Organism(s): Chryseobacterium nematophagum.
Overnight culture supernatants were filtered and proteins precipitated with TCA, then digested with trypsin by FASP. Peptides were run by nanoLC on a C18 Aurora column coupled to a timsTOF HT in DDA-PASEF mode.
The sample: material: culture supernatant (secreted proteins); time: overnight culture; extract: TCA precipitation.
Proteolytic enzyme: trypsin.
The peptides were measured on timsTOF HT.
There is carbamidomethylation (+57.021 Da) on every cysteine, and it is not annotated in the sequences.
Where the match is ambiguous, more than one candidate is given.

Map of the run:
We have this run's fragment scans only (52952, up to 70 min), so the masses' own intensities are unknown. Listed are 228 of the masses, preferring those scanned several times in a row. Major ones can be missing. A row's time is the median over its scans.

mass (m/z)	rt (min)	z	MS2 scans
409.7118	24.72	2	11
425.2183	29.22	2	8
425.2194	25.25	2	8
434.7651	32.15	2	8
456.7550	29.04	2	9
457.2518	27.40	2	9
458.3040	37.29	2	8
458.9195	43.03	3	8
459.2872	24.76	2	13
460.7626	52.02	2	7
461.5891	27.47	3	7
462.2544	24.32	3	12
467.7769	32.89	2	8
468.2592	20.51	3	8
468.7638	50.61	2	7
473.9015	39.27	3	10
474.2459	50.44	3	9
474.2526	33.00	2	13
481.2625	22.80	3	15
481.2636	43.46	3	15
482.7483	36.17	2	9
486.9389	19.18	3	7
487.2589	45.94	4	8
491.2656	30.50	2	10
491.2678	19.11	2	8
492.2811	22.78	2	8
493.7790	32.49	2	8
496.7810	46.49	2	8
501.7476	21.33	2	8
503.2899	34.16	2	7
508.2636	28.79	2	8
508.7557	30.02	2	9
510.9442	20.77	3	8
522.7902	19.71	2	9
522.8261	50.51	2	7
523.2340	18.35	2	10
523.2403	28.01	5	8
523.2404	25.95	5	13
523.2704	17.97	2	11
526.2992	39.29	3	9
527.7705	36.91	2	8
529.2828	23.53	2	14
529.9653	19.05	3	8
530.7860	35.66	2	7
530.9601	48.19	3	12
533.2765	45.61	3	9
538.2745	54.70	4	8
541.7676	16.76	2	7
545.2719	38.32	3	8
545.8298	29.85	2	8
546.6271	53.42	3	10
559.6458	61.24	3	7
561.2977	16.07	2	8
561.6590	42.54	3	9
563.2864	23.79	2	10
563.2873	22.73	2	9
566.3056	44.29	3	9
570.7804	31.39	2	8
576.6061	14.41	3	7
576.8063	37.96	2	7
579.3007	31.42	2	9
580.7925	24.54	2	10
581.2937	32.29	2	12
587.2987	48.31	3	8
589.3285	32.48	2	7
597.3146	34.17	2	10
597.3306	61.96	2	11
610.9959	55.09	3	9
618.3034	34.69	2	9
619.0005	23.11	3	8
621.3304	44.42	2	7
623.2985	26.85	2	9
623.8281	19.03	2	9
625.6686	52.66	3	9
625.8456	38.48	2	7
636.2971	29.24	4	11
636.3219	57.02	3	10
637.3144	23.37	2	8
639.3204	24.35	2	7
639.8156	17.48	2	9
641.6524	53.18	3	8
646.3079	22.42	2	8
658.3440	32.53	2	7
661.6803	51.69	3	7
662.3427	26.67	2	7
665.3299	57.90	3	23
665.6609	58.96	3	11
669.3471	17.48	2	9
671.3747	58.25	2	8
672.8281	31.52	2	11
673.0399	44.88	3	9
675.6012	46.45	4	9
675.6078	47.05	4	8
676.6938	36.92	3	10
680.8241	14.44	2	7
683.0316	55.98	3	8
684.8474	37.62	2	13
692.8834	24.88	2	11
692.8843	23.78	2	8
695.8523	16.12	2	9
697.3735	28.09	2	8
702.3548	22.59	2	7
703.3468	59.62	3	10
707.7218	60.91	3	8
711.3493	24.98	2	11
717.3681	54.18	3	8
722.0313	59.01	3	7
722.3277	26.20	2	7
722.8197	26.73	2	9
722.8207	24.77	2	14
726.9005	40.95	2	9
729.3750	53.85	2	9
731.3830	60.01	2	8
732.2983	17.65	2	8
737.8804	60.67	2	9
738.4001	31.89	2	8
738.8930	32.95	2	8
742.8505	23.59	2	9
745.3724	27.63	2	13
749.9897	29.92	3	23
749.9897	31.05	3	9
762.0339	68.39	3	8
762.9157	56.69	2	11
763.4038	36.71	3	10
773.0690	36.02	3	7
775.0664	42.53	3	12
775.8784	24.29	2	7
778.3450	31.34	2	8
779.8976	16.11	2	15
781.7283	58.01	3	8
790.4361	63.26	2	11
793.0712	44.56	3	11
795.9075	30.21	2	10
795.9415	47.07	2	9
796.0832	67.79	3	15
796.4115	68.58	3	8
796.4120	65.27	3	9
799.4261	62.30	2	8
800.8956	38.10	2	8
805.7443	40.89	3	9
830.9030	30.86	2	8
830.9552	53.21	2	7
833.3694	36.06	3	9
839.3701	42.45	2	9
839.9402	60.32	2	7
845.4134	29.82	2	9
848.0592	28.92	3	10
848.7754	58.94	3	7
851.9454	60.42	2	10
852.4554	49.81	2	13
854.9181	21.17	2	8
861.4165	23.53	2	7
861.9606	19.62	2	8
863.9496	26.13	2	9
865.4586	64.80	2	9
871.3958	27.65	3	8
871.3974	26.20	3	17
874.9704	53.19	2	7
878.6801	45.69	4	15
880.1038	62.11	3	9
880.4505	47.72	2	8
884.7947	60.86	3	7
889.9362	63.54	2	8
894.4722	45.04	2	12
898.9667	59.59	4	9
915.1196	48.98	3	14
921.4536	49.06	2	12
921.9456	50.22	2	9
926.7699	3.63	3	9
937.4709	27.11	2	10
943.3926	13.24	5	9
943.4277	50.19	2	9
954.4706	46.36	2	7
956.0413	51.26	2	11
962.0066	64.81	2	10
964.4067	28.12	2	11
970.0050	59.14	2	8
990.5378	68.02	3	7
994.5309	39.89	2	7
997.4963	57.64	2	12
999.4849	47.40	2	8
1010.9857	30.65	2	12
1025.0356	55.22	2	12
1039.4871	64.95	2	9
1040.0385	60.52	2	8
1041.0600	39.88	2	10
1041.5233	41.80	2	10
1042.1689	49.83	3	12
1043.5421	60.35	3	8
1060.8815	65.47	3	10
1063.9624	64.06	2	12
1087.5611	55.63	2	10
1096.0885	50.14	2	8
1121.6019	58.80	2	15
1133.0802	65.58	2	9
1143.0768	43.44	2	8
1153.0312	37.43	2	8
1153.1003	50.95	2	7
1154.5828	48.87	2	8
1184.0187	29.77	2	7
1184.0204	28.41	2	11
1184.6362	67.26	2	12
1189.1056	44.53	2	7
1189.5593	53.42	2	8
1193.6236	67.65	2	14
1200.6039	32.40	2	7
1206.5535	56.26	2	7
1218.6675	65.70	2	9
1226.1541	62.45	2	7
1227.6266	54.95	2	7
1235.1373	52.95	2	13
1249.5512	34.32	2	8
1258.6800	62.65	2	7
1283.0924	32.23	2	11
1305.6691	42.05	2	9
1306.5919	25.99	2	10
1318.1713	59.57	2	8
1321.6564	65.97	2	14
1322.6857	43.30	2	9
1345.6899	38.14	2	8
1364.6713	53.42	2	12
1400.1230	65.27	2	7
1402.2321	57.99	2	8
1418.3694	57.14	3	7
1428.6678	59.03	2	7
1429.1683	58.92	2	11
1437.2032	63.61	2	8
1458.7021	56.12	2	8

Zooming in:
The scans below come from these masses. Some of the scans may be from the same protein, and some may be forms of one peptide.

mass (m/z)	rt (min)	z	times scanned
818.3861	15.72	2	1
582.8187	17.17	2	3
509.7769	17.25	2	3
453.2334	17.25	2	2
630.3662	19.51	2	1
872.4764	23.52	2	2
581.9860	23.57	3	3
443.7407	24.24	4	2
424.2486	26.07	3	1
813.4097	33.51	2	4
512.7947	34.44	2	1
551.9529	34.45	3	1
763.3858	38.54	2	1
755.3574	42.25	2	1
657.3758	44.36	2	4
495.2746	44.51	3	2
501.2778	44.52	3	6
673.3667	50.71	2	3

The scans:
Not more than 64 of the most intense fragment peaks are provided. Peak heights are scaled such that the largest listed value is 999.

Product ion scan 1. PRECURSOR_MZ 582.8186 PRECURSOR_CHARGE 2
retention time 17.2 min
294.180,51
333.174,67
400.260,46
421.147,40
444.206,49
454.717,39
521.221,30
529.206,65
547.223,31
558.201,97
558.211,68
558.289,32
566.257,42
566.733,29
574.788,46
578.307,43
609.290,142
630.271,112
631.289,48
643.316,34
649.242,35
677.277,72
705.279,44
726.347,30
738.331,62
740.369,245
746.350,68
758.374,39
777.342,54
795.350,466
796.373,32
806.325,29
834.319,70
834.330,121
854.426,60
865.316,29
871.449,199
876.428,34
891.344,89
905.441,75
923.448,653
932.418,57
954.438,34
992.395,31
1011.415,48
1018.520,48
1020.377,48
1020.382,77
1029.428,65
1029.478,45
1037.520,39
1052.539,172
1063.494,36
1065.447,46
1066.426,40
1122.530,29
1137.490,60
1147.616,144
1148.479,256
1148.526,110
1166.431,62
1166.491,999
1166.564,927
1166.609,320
Interpretation: IKKGEEADFK, 99%
Protein: Small ribosomal subunit protein bS1 (D1631_12990, A0A3M7L991)
Interpreted peaks:
923.448	y8
795.350	y7
871.449	b8
609.290	y5
905.441	y8-18
738.331	y6
854.426	b8-17
777.342	y7-18
294.180	y2
444.206	internal-KGEE
1018.520	b9

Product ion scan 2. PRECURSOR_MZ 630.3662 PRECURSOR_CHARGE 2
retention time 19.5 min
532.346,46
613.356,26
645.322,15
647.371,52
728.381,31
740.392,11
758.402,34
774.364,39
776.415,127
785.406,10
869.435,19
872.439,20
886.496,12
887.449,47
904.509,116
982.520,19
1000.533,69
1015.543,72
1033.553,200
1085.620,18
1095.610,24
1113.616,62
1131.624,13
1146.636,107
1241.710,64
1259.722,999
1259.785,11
Interpretation: LLEKEDGSKIK, 99%
Protein: Small ribosomal subunit protein bS1 (D1631_12990, A0A3M7L991)
Interpreted peaks:
1259.722	precursor
1033.553	y9
776.415	y7
904.509	y8
1146.636	y10
1015.543	y9-18
1000.533	b9
1113.616	b10
647.371	y6
532.346	y5
758.402	y7-18
728.381	b6
613.356	b5
1095.610	b10-18
872.439	b8
982.520	b9-18
1085.620	a10
886.496	y8-18
785.406	b7

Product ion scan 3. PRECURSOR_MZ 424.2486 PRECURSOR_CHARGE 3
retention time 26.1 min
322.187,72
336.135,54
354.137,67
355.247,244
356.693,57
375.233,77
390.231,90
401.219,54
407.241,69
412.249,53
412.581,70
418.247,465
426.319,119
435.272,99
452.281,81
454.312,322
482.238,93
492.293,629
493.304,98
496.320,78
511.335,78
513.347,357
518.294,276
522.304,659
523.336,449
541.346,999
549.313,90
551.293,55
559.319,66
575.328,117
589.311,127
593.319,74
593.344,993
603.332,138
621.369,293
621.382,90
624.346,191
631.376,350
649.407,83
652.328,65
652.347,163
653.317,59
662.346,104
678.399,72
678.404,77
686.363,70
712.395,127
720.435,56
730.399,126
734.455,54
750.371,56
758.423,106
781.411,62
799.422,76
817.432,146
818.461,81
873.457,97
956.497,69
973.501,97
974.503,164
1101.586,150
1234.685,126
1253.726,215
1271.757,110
Interpretation: RVVVSHTGIFR, 90%
Protein: Small ribosomal subunit protein bS1 (D1631_12990, A0A3M7L991)
Interpreted peaks:
541.346	b5
593.344	y5
492.293	y4
418.247	precursor-18^3
523.336	b5-18
513.347	a5
454.312	b4
355.247	b3
817.432	y7
712.395	y6-18
730.399	y6
426.319	a4
575.328	y5-18
435.272	y3
390.231	b7^2
549.313	y10-17^2
818.461	b8-18
678.404	b6
799.422	y7-18
322.187	y2
356.693	y6-18^2
Likely co-fragmented peptide: GLKTDHVFISR (3+, m/z 424.91): y3 375.233, y4 522.304, y5 621.369, y7 873.457, y8 974.503

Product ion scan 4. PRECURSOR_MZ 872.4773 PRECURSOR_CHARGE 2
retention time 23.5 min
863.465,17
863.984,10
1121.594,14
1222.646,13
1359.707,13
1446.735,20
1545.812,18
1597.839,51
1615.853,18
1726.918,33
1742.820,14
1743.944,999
Interpretation: VVVSHTGIFRDEEKK, 90%
Protein: Small ribosomal subunit protein bS1 (D1631_12990, A0A3M7L991)
Interpreted peaks:
1743.944	precursor
1597.839	b14
1446.735	y12
1545.812	y13
863.465	precursor-18^2
1121.594	y9
1359.707	y11
1222.646	y10

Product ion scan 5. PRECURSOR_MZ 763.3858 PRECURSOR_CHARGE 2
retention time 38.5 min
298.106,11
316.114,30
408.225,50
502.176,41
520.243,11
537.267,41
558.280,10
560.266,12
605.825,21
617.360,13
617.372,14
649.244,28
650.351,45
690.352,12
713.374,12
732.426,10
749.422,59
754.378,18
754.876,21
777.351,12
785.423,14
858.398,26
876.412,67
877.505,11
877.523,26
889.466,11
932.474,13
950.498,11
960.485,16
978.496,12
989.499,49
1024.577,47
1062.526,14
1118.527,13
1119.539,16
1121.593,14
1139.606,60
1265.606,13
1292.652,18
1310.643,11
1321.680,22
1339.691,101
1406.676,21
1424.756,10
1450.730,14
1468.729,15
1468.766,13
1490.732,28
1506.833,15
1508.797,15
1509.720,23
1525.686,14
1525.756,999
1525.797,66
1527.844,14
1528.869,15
Interpretation: GEEADFKVIEFNK, 99%
Protein: Small ribosomal subunit protein bS1 (D1631_12990, A0A3M7L991)
Interpreted peaks:
1525.756	precursor
1339.691	y11
876.412	b8
1139.606	y9
749.422	y6
408.225	y3
989.499	b9
1024.577	y8
650.351	y5
537.267	y4
502.176	b5
316.114	b3
649.244	b6
877.523	y7
858.398	b8-18
1321.680	y11-18
605.825	y10^2
754.876	precursor-17^2
754.378	precursor-18^2
1119.539	b10 isotope
1468.729	y12
1121.593	y9-18
1450.730	y12-18
1118.527	b10
1265.606	b11
777.351	b7
298.106	b3-18
520.243	y4-17

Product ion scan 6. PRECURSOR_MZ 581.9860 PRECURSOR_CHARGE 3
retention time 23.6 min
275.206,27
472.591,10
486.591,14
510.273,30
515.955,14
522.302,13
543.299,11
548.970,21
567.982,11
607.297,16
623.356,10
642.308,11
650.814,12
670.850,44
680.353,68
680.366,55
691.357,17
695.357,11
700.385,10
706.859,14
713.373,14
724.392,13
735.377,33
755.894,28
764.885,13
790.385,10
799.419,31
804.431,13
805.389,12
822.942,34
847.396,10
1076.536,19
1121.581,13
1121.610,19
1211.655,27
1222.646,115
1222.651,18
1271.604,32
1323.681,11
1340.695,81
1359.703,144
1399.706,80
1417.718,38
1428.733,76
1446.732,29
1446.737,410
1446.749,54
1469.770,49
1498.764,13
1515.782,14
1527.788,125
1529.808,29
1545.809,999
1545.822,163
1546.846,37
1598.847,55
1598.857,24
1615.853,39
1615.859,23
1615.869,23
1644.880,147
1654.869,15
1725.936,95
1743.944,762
Same neutral mass as scan 4, in a different charge state and at about the same time. The peaks in common include scan 4's y9, y10, y11, y12 and y13.
Interpretation: VVVSHTGIFRDEEKK, 99%
Protein: Small ribosomal subunit protein bS1 (D1631_12990, A0A3M7L991)
Interpreted peaks:
1545.809	y13
1743.944	precursor
1644.880	y14
1359.703	y11
1527.788	y13-18
1222.646	y10
1340.695	b12
1428.733	y12-18
680.353	y11^2
680.366	b7
670.850	b12^2
822.942	y14^2
735.377	b13^2
799.419	b14^2
1446.732	y12
275.206	y2
1211.655	b11
522.302	b5
764.885	y13-17^2
804.431	y6
1121.581	y9
1323.681	b12-17
623.356	b6

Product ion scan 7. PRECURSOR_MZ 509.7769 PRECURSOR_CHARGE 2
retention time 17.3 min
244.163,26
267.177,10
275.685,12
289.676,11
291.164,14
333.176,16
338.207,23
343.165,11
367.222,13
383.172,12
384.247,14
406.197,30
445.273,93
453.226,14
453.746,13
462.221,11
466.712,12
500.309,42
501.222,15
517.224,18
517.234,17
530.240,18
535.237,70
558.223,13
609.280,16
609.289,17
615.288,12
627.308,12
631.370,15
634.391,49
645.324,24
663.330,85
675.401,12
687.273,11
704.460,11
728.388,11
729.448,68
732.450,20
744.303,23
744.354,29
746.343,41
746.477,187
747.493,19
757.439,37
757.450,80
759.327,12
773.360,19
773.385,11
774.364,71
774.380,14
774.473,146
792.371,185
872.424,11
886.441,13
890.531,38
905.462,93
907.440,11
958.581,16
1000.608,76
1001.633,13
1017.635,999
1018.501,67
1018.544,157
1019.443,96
Relative to scan 2, the neutral mass is about 241.18 Da lighter. Shared peaks include that scan's b6 and b8. Shifted by that mass: scan 2's y5 to 291.164 (y3 here), y6 to 406.197 (y4 here), y7 to 535.237 (y5 here), y8 to 663.330 (y6 here), y9 to 792.371 (y7 here).
Interpretation: LLEKEDGSK, 99%
Protein: Small ribosomal subunit protein bS1 (D1631_12990, A0A3M7L991)
Interpreted peaks:
792.371	y7
1018.544	precursor
905.462	y8
663.330	y6
774.364	y7-18
535.237	y5
406.197	y4
645.324	y6-18
338.207	b3-18
517.224	y5-18
453.226	y8^2
291.164	y3
872.424	b8
728.388	b6

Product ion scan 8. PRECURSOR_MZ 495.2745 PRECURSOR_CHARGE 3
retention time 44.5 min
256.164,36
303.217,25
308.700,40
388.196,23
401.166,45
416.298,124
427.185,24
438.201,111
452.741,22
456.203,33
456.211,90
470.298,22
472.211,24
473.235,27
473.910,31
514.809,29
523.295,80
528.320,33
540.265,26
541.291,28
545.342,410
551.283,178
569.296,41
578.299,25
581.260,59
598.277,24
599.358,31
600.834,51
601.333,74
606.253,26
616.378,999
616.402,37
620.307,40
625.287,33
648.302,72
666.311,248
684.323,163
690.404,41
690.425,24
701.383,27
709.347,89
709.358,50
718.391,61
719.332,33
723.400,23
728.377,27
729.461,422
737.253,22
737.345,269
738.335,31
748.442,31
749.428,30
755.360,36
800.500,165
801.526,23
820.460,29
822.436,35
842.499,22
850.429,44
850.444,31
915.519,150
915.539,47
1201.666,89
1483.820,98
Interpretation: ST(-h2o)LGDIDALAELKR, 55%; alternatively S(-h2o)TLGDIDALAELKR, 30%
Too few site-determining ions to place the modification firmly.
Protein: Small ribosomal subunit protein bS1 (D1631_12990, A0A3M7L991)
Interpreted peaks for the first candidate:
616.378	y5
729.461	y6
545.342	y4
737.345	b8-18
666.311	b7-18
551.283	b6-18
800.500	y7
684.323	b7
915.519	y8
416.298	y3
438.201	b5-18
1483.820	precursor
456.211	b5
601.333	y11^2 isotope
600.834	y11^2
401.166	internal-GDID
850.429	b9-18
569.296	b6
256.164	a3
755.360	b8
528.320	y4-17
599.358	y5-17
514.809	y9^2
303.217	y2

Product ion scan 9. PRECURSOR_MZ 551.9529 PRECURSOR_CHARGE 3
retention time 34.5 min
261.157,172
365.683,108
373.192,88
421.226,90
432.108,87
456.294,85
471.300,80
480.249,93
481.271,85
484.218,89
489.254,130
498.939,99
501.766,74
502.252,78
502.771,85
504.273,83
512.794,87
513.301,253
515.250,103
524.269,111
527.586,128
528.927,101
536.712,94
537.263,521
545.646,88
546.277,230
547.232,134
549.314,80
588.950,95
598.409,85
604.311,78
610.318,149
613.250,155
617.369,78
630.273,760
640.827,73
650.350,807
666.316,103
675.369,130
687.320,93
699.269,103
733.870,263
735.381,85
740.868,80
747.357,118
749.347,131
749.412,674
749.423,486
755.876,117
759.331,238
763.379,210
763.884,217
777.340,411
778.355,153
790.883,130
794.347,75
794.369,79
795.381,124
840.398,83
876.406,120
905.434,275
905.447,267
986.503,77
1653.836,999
Relative to scan 5, this peptide measures about 128.08 Da heavier. Recurring here: scan 5's y4, y5 and y6. Moved by the same mass: scan 5's b6 to 777.340 (b7 here), b7 to 905.434 (b8 here).
Interpretation: KGEEADFKVIEFNK, 99%
Protein: Small ribosomal subunit protein bS1 (D1631_12990, A0A3M7L991)
Interpreted peaks:
1653.836	precursor
650.350	y5
630.273	b6
537.263	y4
749.423	y6
777.340	b7
905.434	b8
759.331	b7-18
546.277	precursor-17^3
763.884	y13^2 isotope
763.379	y13^2
261.157	y2
613.250	b6-17
749.347	a7
515.250	b5
512.794	y8^2

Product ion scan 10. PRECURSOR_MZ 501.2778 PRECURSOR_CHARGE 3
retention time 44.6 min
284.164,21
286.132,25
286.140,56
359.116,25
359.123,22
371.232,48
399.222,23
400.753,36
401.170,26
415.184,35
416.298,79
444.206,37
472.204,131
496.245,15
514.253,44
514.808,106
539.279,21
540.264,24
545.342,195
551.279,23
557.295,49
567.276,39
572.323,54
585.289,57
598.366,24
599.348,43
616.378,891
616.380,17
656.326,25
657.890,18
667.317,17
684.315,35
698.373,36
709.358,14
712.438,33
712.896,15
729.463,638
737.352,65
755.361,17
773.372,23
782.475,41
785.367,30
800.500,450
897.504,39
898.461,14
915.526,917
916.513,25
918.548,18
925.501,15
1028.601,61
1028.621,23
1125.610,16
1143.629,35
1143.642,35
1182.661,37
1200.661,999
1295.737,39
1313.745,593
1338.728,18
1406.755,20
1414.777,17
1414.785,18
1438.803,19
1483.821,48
Interpretation: STLGDIDALAELKR, 99%
Protein: Small ribosomal subunit protein bS1 (D1631_12990, A0A3M7L991)
Interpreted peaks:
1200.661	y11
915.526	y8
616.378	y5
729.463	y6
1313.745	y12
800.500	y7
545.342	y4
514.808	y9^2
416.298	y3
1028.601	y9
286.140	internal-LGD
572.323	y10^2
371.232	internal-ELK
599.348	y5-17
1295.737	y12-18
400.753	y7^2
415.184	internal-DIDA
1143.642	y10
684.315	b7-18
712.438	y6-17
401.170	internal-GDID
598.366	y5-18
773.372	b8
399.222	internal-LGDI
284.164	b3-18
1414.785	y13
755.361	b8-18

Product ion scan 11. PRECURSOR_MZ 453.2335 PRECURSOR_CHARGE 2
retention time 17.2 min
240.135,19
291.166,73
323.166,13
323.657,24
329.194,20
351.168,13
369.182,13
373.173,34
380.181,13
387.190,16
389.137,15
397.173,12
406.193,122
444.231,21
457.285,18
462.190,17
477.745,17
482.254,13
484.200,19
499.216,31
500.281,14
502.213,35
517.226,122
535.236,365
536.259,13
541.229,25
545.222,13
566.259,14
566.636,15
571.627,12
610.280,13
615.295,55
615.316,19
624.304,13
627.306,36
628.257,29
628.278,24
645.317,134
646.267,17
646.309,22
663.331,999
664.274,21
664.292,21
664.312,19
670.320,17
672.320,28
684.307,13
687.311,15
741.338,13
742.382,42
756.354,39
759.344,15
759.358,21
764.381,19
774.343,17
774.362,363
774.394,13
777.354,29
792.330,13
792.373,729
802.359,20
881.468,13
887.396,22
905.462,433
Relative to scan 7, this peptide measures about 113.09 Da lighter. Shared peaks include scan 7's y3, y4, y5, y6 and y7. Shifted by that mass: that scan's b6 to 615.295 (b5 here).
Interpretation: LEKEDGSK, 99%
Protein: Small ribosomal subunit protein bS1 (D1631_12990, A0A3M7L991)
Interpreted peaks:
663.331	y6
792.373	y7
905.462	precursor
535.236	y5
774.362	y7-18
645.317	y6-18
406.193	y4
517.226	y5-18
291.166	y3
615.295	b5
502.213	internal-EKED
373.173	internal-KED
672.320	b6
323.657	y6-17^2
646.309	y6-17
444.231	precursor-18^2
759.358	b7
387.190	internal-EKE
380.181	b7^2
741.338	b7-18
323.166	y6-18^2

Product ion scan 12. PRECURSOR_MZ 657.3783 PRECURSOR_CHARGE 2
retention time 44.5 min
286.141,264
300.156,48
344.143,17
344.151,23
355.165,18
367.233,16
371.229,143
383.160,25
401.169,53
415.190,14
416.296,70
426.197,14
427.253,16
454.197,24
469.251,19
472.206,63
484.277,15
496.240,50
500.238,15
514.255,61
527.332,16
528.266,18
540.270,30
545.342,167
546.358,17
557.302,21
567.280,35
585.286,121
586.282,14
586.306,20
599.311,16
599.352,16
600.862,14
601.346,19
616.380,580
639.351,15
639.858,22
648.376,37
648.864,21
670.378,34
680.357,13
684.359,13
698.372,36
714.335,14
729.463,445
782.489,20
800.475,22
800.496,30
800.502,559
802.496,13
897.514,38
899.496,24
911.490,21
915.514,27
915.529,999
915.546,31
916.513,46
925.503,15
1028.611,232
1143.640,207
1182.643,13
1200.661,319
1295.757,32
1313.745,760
Against scan 10, this peptide measures about 188.07 Da lighter. The peaks in common include that scan's y4, y5, y6, y7, y8, y9, y10 and y11.
Interpretation: LGDIDALAELKR, 99%
Protein: Small ribosomal subunit protein bS1 (D1631_12990, A0A3M7L991)
Interpreted peaks:
915.529	y8
1313.745	precursor
616.380	y5
729.463	y6
1200.661	y11
286.141	b3
1028.611	y9
1143.640	y10
545.342	y4
371.229	internal-ELK
585.286	b6
416.296	y3
514.255	b5
401.169	internal-GDID
496.240	b5-18
300.156	internal-IDA
897.514	y8-18
648.376	precursor-18^2
698.372	b7
567.280	b6-18
670.378	a7
800.496	y7
648.864	precursor-17^2
782.489	y7-18
344.143	internal-DID
427.253	internal-LAEL
527.332	y4-18
599.352	y5-17
1182.643	y11-18
680.357	b7-18

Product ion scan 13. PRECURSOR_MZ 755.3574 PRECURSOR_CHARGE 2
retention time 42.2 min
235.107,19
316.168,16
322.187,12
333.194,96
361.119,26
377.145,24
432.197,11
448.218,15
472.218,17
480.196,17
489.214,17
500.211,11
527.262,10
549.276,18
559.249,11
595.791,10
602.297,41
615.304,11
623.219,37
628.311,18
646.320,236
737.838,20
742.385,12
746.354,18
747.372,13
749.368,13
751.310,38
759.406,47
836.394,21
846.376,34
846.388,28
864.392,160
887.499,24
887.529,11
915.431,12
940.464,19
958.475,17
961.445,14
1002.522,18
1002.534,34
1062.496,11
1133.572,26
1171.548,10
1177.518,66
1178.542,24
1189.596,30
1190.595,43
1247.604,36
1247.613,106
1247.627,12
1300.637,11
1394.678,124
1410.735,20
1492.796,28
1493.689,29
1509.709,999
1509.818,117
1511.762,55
Interpretation: DFGGMDKIPTDWK, 99%
Protein: Lipoprotein (D1632_01040, A0A3M7LCV5)
Interpreted peaks:
1509.709	precursor
646.320	y5
864.392	b8
1394.678	y12
1247.613	y11
333.194	y2
1177.518	b11
759.406	y6
1190.595	y10
751.310	b7
623.219	b6
846.376	b8-18
361.119	internal-GGMD
1133.572	y9
377.145	b4
887.499	y7
836.394	a8
235.107	a2
549.276	y4
746.354	precursor-18^2
628.311	y5-18
1002.522	y8
472.218	b9-18^2
316.168	y2-17
448.218	y3
961.445	b9
742.385	y6-17
1062.496	b10
500.211	internal-PTDW
615.304	y11-18^2
595.791	y10^2

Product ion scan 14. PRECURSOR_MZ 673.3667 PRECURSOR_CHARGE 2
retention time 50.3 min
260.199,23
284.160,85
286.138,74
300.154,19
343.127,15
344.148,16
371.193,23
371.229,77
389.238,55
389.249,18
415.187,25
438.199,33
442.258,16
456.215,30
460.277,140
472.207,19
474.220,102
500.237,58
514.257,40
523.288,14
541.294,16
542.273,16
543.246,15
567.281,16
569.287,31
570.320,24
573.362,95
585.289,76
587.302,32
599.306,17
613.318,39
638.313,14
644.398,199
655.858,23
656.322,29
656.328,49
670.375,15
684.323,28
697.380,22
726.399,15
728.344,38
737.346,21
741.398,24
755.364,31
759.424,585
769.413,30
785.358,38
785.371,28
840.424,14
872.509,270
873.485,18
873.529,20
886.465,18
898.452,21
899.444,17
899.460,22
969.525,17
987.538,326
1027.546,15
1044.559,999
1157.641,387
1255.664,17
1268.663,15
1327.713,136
Relative to scan 10, the neutral mass is about 156.09 Da lighter. Moved by the same mass: scan 10's y3 to 260.199 (y2 here), y4 to 389.238 (y3 here), y5 to 460.277 (y4 here), y6 to 573.362 (y5 here), y7 to 644.398 (y6 here).
Interpretation: STLGDIDALAELK, 99%
Protein: Small ribosomal subunit protein bS1 (D1631_12990, A0A3M7L991)
Interpreted peaks:
1044.559	y10
759.424	y7
1157.641	y11
987.538	y9
872.509	y8
644.398	y6
460.277	y4
474.220	b5
573.362	y5
284.160	b3-18
371.229	y3-18
286.138	internal-LGD
389.238	y3
587.302	b6
755.364	b8-18
684.323	b7-18
570.320	y11-18^2
371.193	internal-DALA
260.199	y2
300.154	internal-IDA
969.525	y9-18
344.148	internal-DID

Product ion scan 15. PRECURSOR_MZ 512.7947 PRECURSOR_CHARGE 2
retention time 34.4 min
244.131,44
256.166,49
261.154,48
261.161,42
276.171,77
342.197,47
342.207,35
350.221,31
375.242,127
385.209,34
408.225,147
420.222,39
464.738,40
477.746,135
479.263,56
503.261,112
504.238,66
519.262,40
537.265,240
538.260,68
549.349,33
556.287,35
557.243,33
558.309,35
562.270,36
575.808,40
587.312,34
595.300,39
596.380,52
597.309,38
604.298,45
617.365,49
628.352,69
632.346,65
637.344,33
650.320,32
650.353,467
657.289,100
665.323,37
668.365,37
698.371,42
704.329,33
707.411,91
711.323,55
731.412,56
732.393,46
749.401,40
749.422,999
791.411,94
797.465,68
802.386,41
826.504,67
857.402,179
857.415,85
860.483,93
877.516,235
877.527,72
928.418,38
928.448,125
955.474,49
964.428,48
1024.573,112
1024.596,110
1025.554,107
Against scan 5, the neutral mass is about 501.18 Da lighter. Recurring here: that scan's y3, y4, y5, y6 and y7. Moved by the same mass: scan 5's b7 to 276.171 (b2 here).
Interpretation: FKVIEFNK, 99%
Protein: Small ribosomal subunit protein bS1 (D1631_12990, A0A3M7L991)
Interpreted peaks:
749.422	y6
650.353	y5
537.265	y4
877.516	y7
408.225	y3
375.242	b3
276.171	b2
632.346	y5-18
731.412	y6-18
617.365	b5
261.154	y2
732.393	y6-17
244.131	y2-17
519.262	y4-18

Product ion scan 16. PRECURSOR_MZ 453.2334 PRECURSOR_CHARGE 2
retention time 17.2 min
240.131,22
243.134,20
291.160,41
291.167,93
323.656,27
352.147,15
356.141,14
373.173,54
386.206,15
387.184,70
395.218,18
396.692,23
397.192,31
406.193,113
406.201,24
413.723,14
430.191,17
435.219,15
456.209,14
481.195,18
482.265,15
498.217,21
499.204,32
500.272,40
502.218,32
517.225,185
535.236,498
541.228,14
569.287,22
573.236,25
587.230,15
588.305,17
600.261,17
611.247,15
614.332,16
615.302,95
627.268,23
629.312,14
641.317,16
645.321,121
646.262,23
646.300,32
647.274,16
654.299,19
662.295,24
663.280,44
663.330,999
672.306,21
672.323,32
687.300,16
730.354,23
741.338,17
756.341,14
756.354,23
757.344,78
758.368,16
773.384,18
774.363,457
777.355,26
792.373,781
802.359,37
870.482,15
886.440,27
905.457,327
Same precursor as scan 11 and at about the same time. Recurring here: that scan's b5, b6, y3, y4, y5, y6 and y7.
Interpretation: LEKEDGSK, 99%
Protein: Small ribosomal subunit protein bS1 (D1631_12990, A0A3M7L991)
Interpreted peaks:
663.330	y6
792.373	y7
535.236	y5
774.363	y7-18
905.457	precursor
517.225	y5-18
645.321	y6-18
406.193	y4
615.302	b5
291.167	y3
373.173	internal-KED
500.272	b4
672.323	b6
502.218	internal-EKED
646.300	y6-17
323.656	y6-17^2
396.692	y7^2
243.134	b2
430.191	internal-KEDG
741.338	b7-18
482.265	b4-18

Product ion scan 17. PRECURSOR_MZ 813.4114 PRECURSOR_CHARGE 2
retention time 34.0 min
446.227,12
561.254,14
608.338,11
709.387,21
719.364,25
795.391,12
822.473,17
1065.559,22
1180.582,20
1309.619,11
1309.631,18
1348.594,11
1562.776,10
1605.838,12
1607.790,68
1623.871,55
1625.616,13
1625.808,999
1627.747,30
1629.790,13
Interpretation: STKEDNELTNFSIK, 90%
Protein: Lipoprotein (D1632_01040, A0A3M7LCV5)
Interpreted peaks:
1625.808	precursor
719.364	y12^2
1065.559	y9
709.387	y6
1180.582	y10
1309.631	y11
822.473	y7
561.254	b5
446.227	b4
608.338	y5
1348.594	b12-18

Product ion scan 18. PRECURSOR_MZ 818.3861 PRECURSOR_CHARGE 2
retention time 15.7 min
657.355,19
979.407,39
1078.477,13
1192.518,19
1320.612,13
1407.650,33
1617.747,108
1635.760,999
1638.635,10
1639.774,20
Interpretation: EVSKNVGSSSNNEER, 90%
Protein: Small ribosomal subunit protein bS1 (D1631_12990, A0A3M7L991)
Interpreted peaks:
1635.760	precursor
979.407	y9
1407.650	y13
657.355	b6
1192.518	y11
1320.612	y12
1078.477	y10

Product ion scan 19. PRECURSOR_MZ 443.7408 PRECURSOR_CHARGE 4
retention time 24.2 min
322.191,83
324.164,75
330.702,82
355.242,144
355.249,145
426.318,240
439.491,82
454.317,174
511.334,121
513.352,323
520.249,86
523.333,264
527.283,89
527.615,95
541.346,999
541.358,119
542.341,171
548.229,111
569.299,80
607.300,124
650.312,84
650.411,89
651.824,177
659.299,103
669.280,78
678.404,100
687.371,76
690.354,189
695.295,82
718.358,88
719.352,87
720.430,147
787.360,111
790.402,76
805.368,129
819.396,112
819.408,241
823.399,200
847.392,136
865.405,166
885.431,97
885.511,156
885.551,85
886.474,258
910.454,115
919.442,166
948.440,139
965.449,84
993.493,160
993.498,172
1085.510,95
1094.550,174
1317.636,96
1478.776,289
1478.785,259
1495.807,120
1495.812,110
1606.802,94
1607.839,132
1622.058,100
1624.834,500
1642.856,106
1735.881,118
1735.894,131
Against scan 3, the neutral mass is about 501.21 Da heavier. Recurring here: scan 3's b3, b4, b5 and b6. Shifted by that mass: that scan's y2 to 823.399 (y6 here), y4 to 993.498 (y8 here), y5 to 1094.550 (y9 here).
Interpretation: RVVVSHTGIFRDEEK, 90%
Protein: Small ribosomal subunit protein bS1 (D1631_12990, A0A3M7L991)
Interpreted peaks:
541.346	b5
513.352	a5
523.333	b5-18
1478.785	b13-18
886.474	precursor^2
426.318	a4
823.399	y6
1094.550	y9
454.317	b4
993.498	y8
919.442	y7-17
355.242	b3
1607.839	b14-18
607.300	y10-18^2
659.299	y5-17
678.404	b6
650.411	a6
330.702	b6-18^2
439.491	precursor-17^4

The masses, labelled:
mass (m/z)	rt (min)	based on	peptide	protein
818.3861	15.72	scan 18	EVSKNVGSSSNNEER	Small ribosomal subunit protein bS1 (A0A3M7L991)
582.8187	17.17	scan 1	IKKGEEADFK	Small ribosomal subunit protein bS1 (A0A3M7L991)
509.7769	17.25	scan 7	LLEKEDGSK	Small ribosomal subunit protein bS1 (A0A3M7L991)
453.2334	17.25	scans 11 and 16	LEKEDGSK	Small ribosomal subunit protein bS1 (A0A3M7L991)
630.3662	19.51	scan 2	LLEKEDGSKIK	Small ribosomal subunit protein bS1 (A0A3M7L991)
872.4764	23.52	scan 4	VVVSHTGIFRDEEKK	Small ribosomal subunit protein bS1 (A0A3M7L991)
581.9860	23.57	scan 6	VVVSHTGIFRDEEKK	Small ribosomal subunit protein bS1 (A0A3M7L991)
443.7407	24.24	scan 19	RVVVSHTGIFRDEEK	Small ribosomal subunit protein bS1 (A0A3M7L991)
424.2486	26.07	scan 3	RVVVSHTGIFR	Small ribosomal subunit protein bS1 (A0A3M7L991)
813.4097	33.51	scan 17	STKEDNELTNFSIK	Lipoprotein (A0A3M7LCV5)
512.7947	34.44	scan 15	FKVIEFNK	Small ribosomal subunit protein bS1 (A0A3M7L991)
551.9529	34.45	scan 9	KGEEADFKVIEFNK	Small ribosomal subunit protein bS1 (A0A3M7L991)
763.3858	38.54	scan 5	GEEADFKVIEFNK	Small ribosomal subunit protein bS1 (A0A3M7L991)
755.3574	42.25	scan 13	DFGGMDKIPTDWK	Lipoprotein (A0A3M7LCV5)
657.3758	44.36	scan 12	LGDIDALAELKR	Small ribosomal subunit protein bS1 (A0A3M7L991)
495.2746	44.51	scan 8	ST(-h2o)LGDIDALAELKR (site uncertain)	Small ribosomal subunit protein bS1 (A0A3M7L991)
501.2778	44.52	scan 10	STLGDIDALAELKR	Small ribosomal subunit protein bS1 (A0A3M7L991)
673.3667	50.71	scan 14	STLGDIDALAELK	Small ribosomal subunit protein bS1 (A0A3M7L991)

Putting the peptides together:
- Scans 1, 2, 3, 4, 5, 6, 7, 8, 9, 10, 11, 12, 14, 15, 16, 18 and 19: 14 peptides of Small ribosomal subunit protein bS1 (D1631_12990, A0A3M7L991). These scans cover residues 514-538, 542-557 and 561-589 of its 595 residues.
- Scans 13 and 17: 2 peptides of Lipoprotein (D1632_01040, A0A3M7LCV5). These scans cover residues 59-71 and 101-114 of its 249 residues.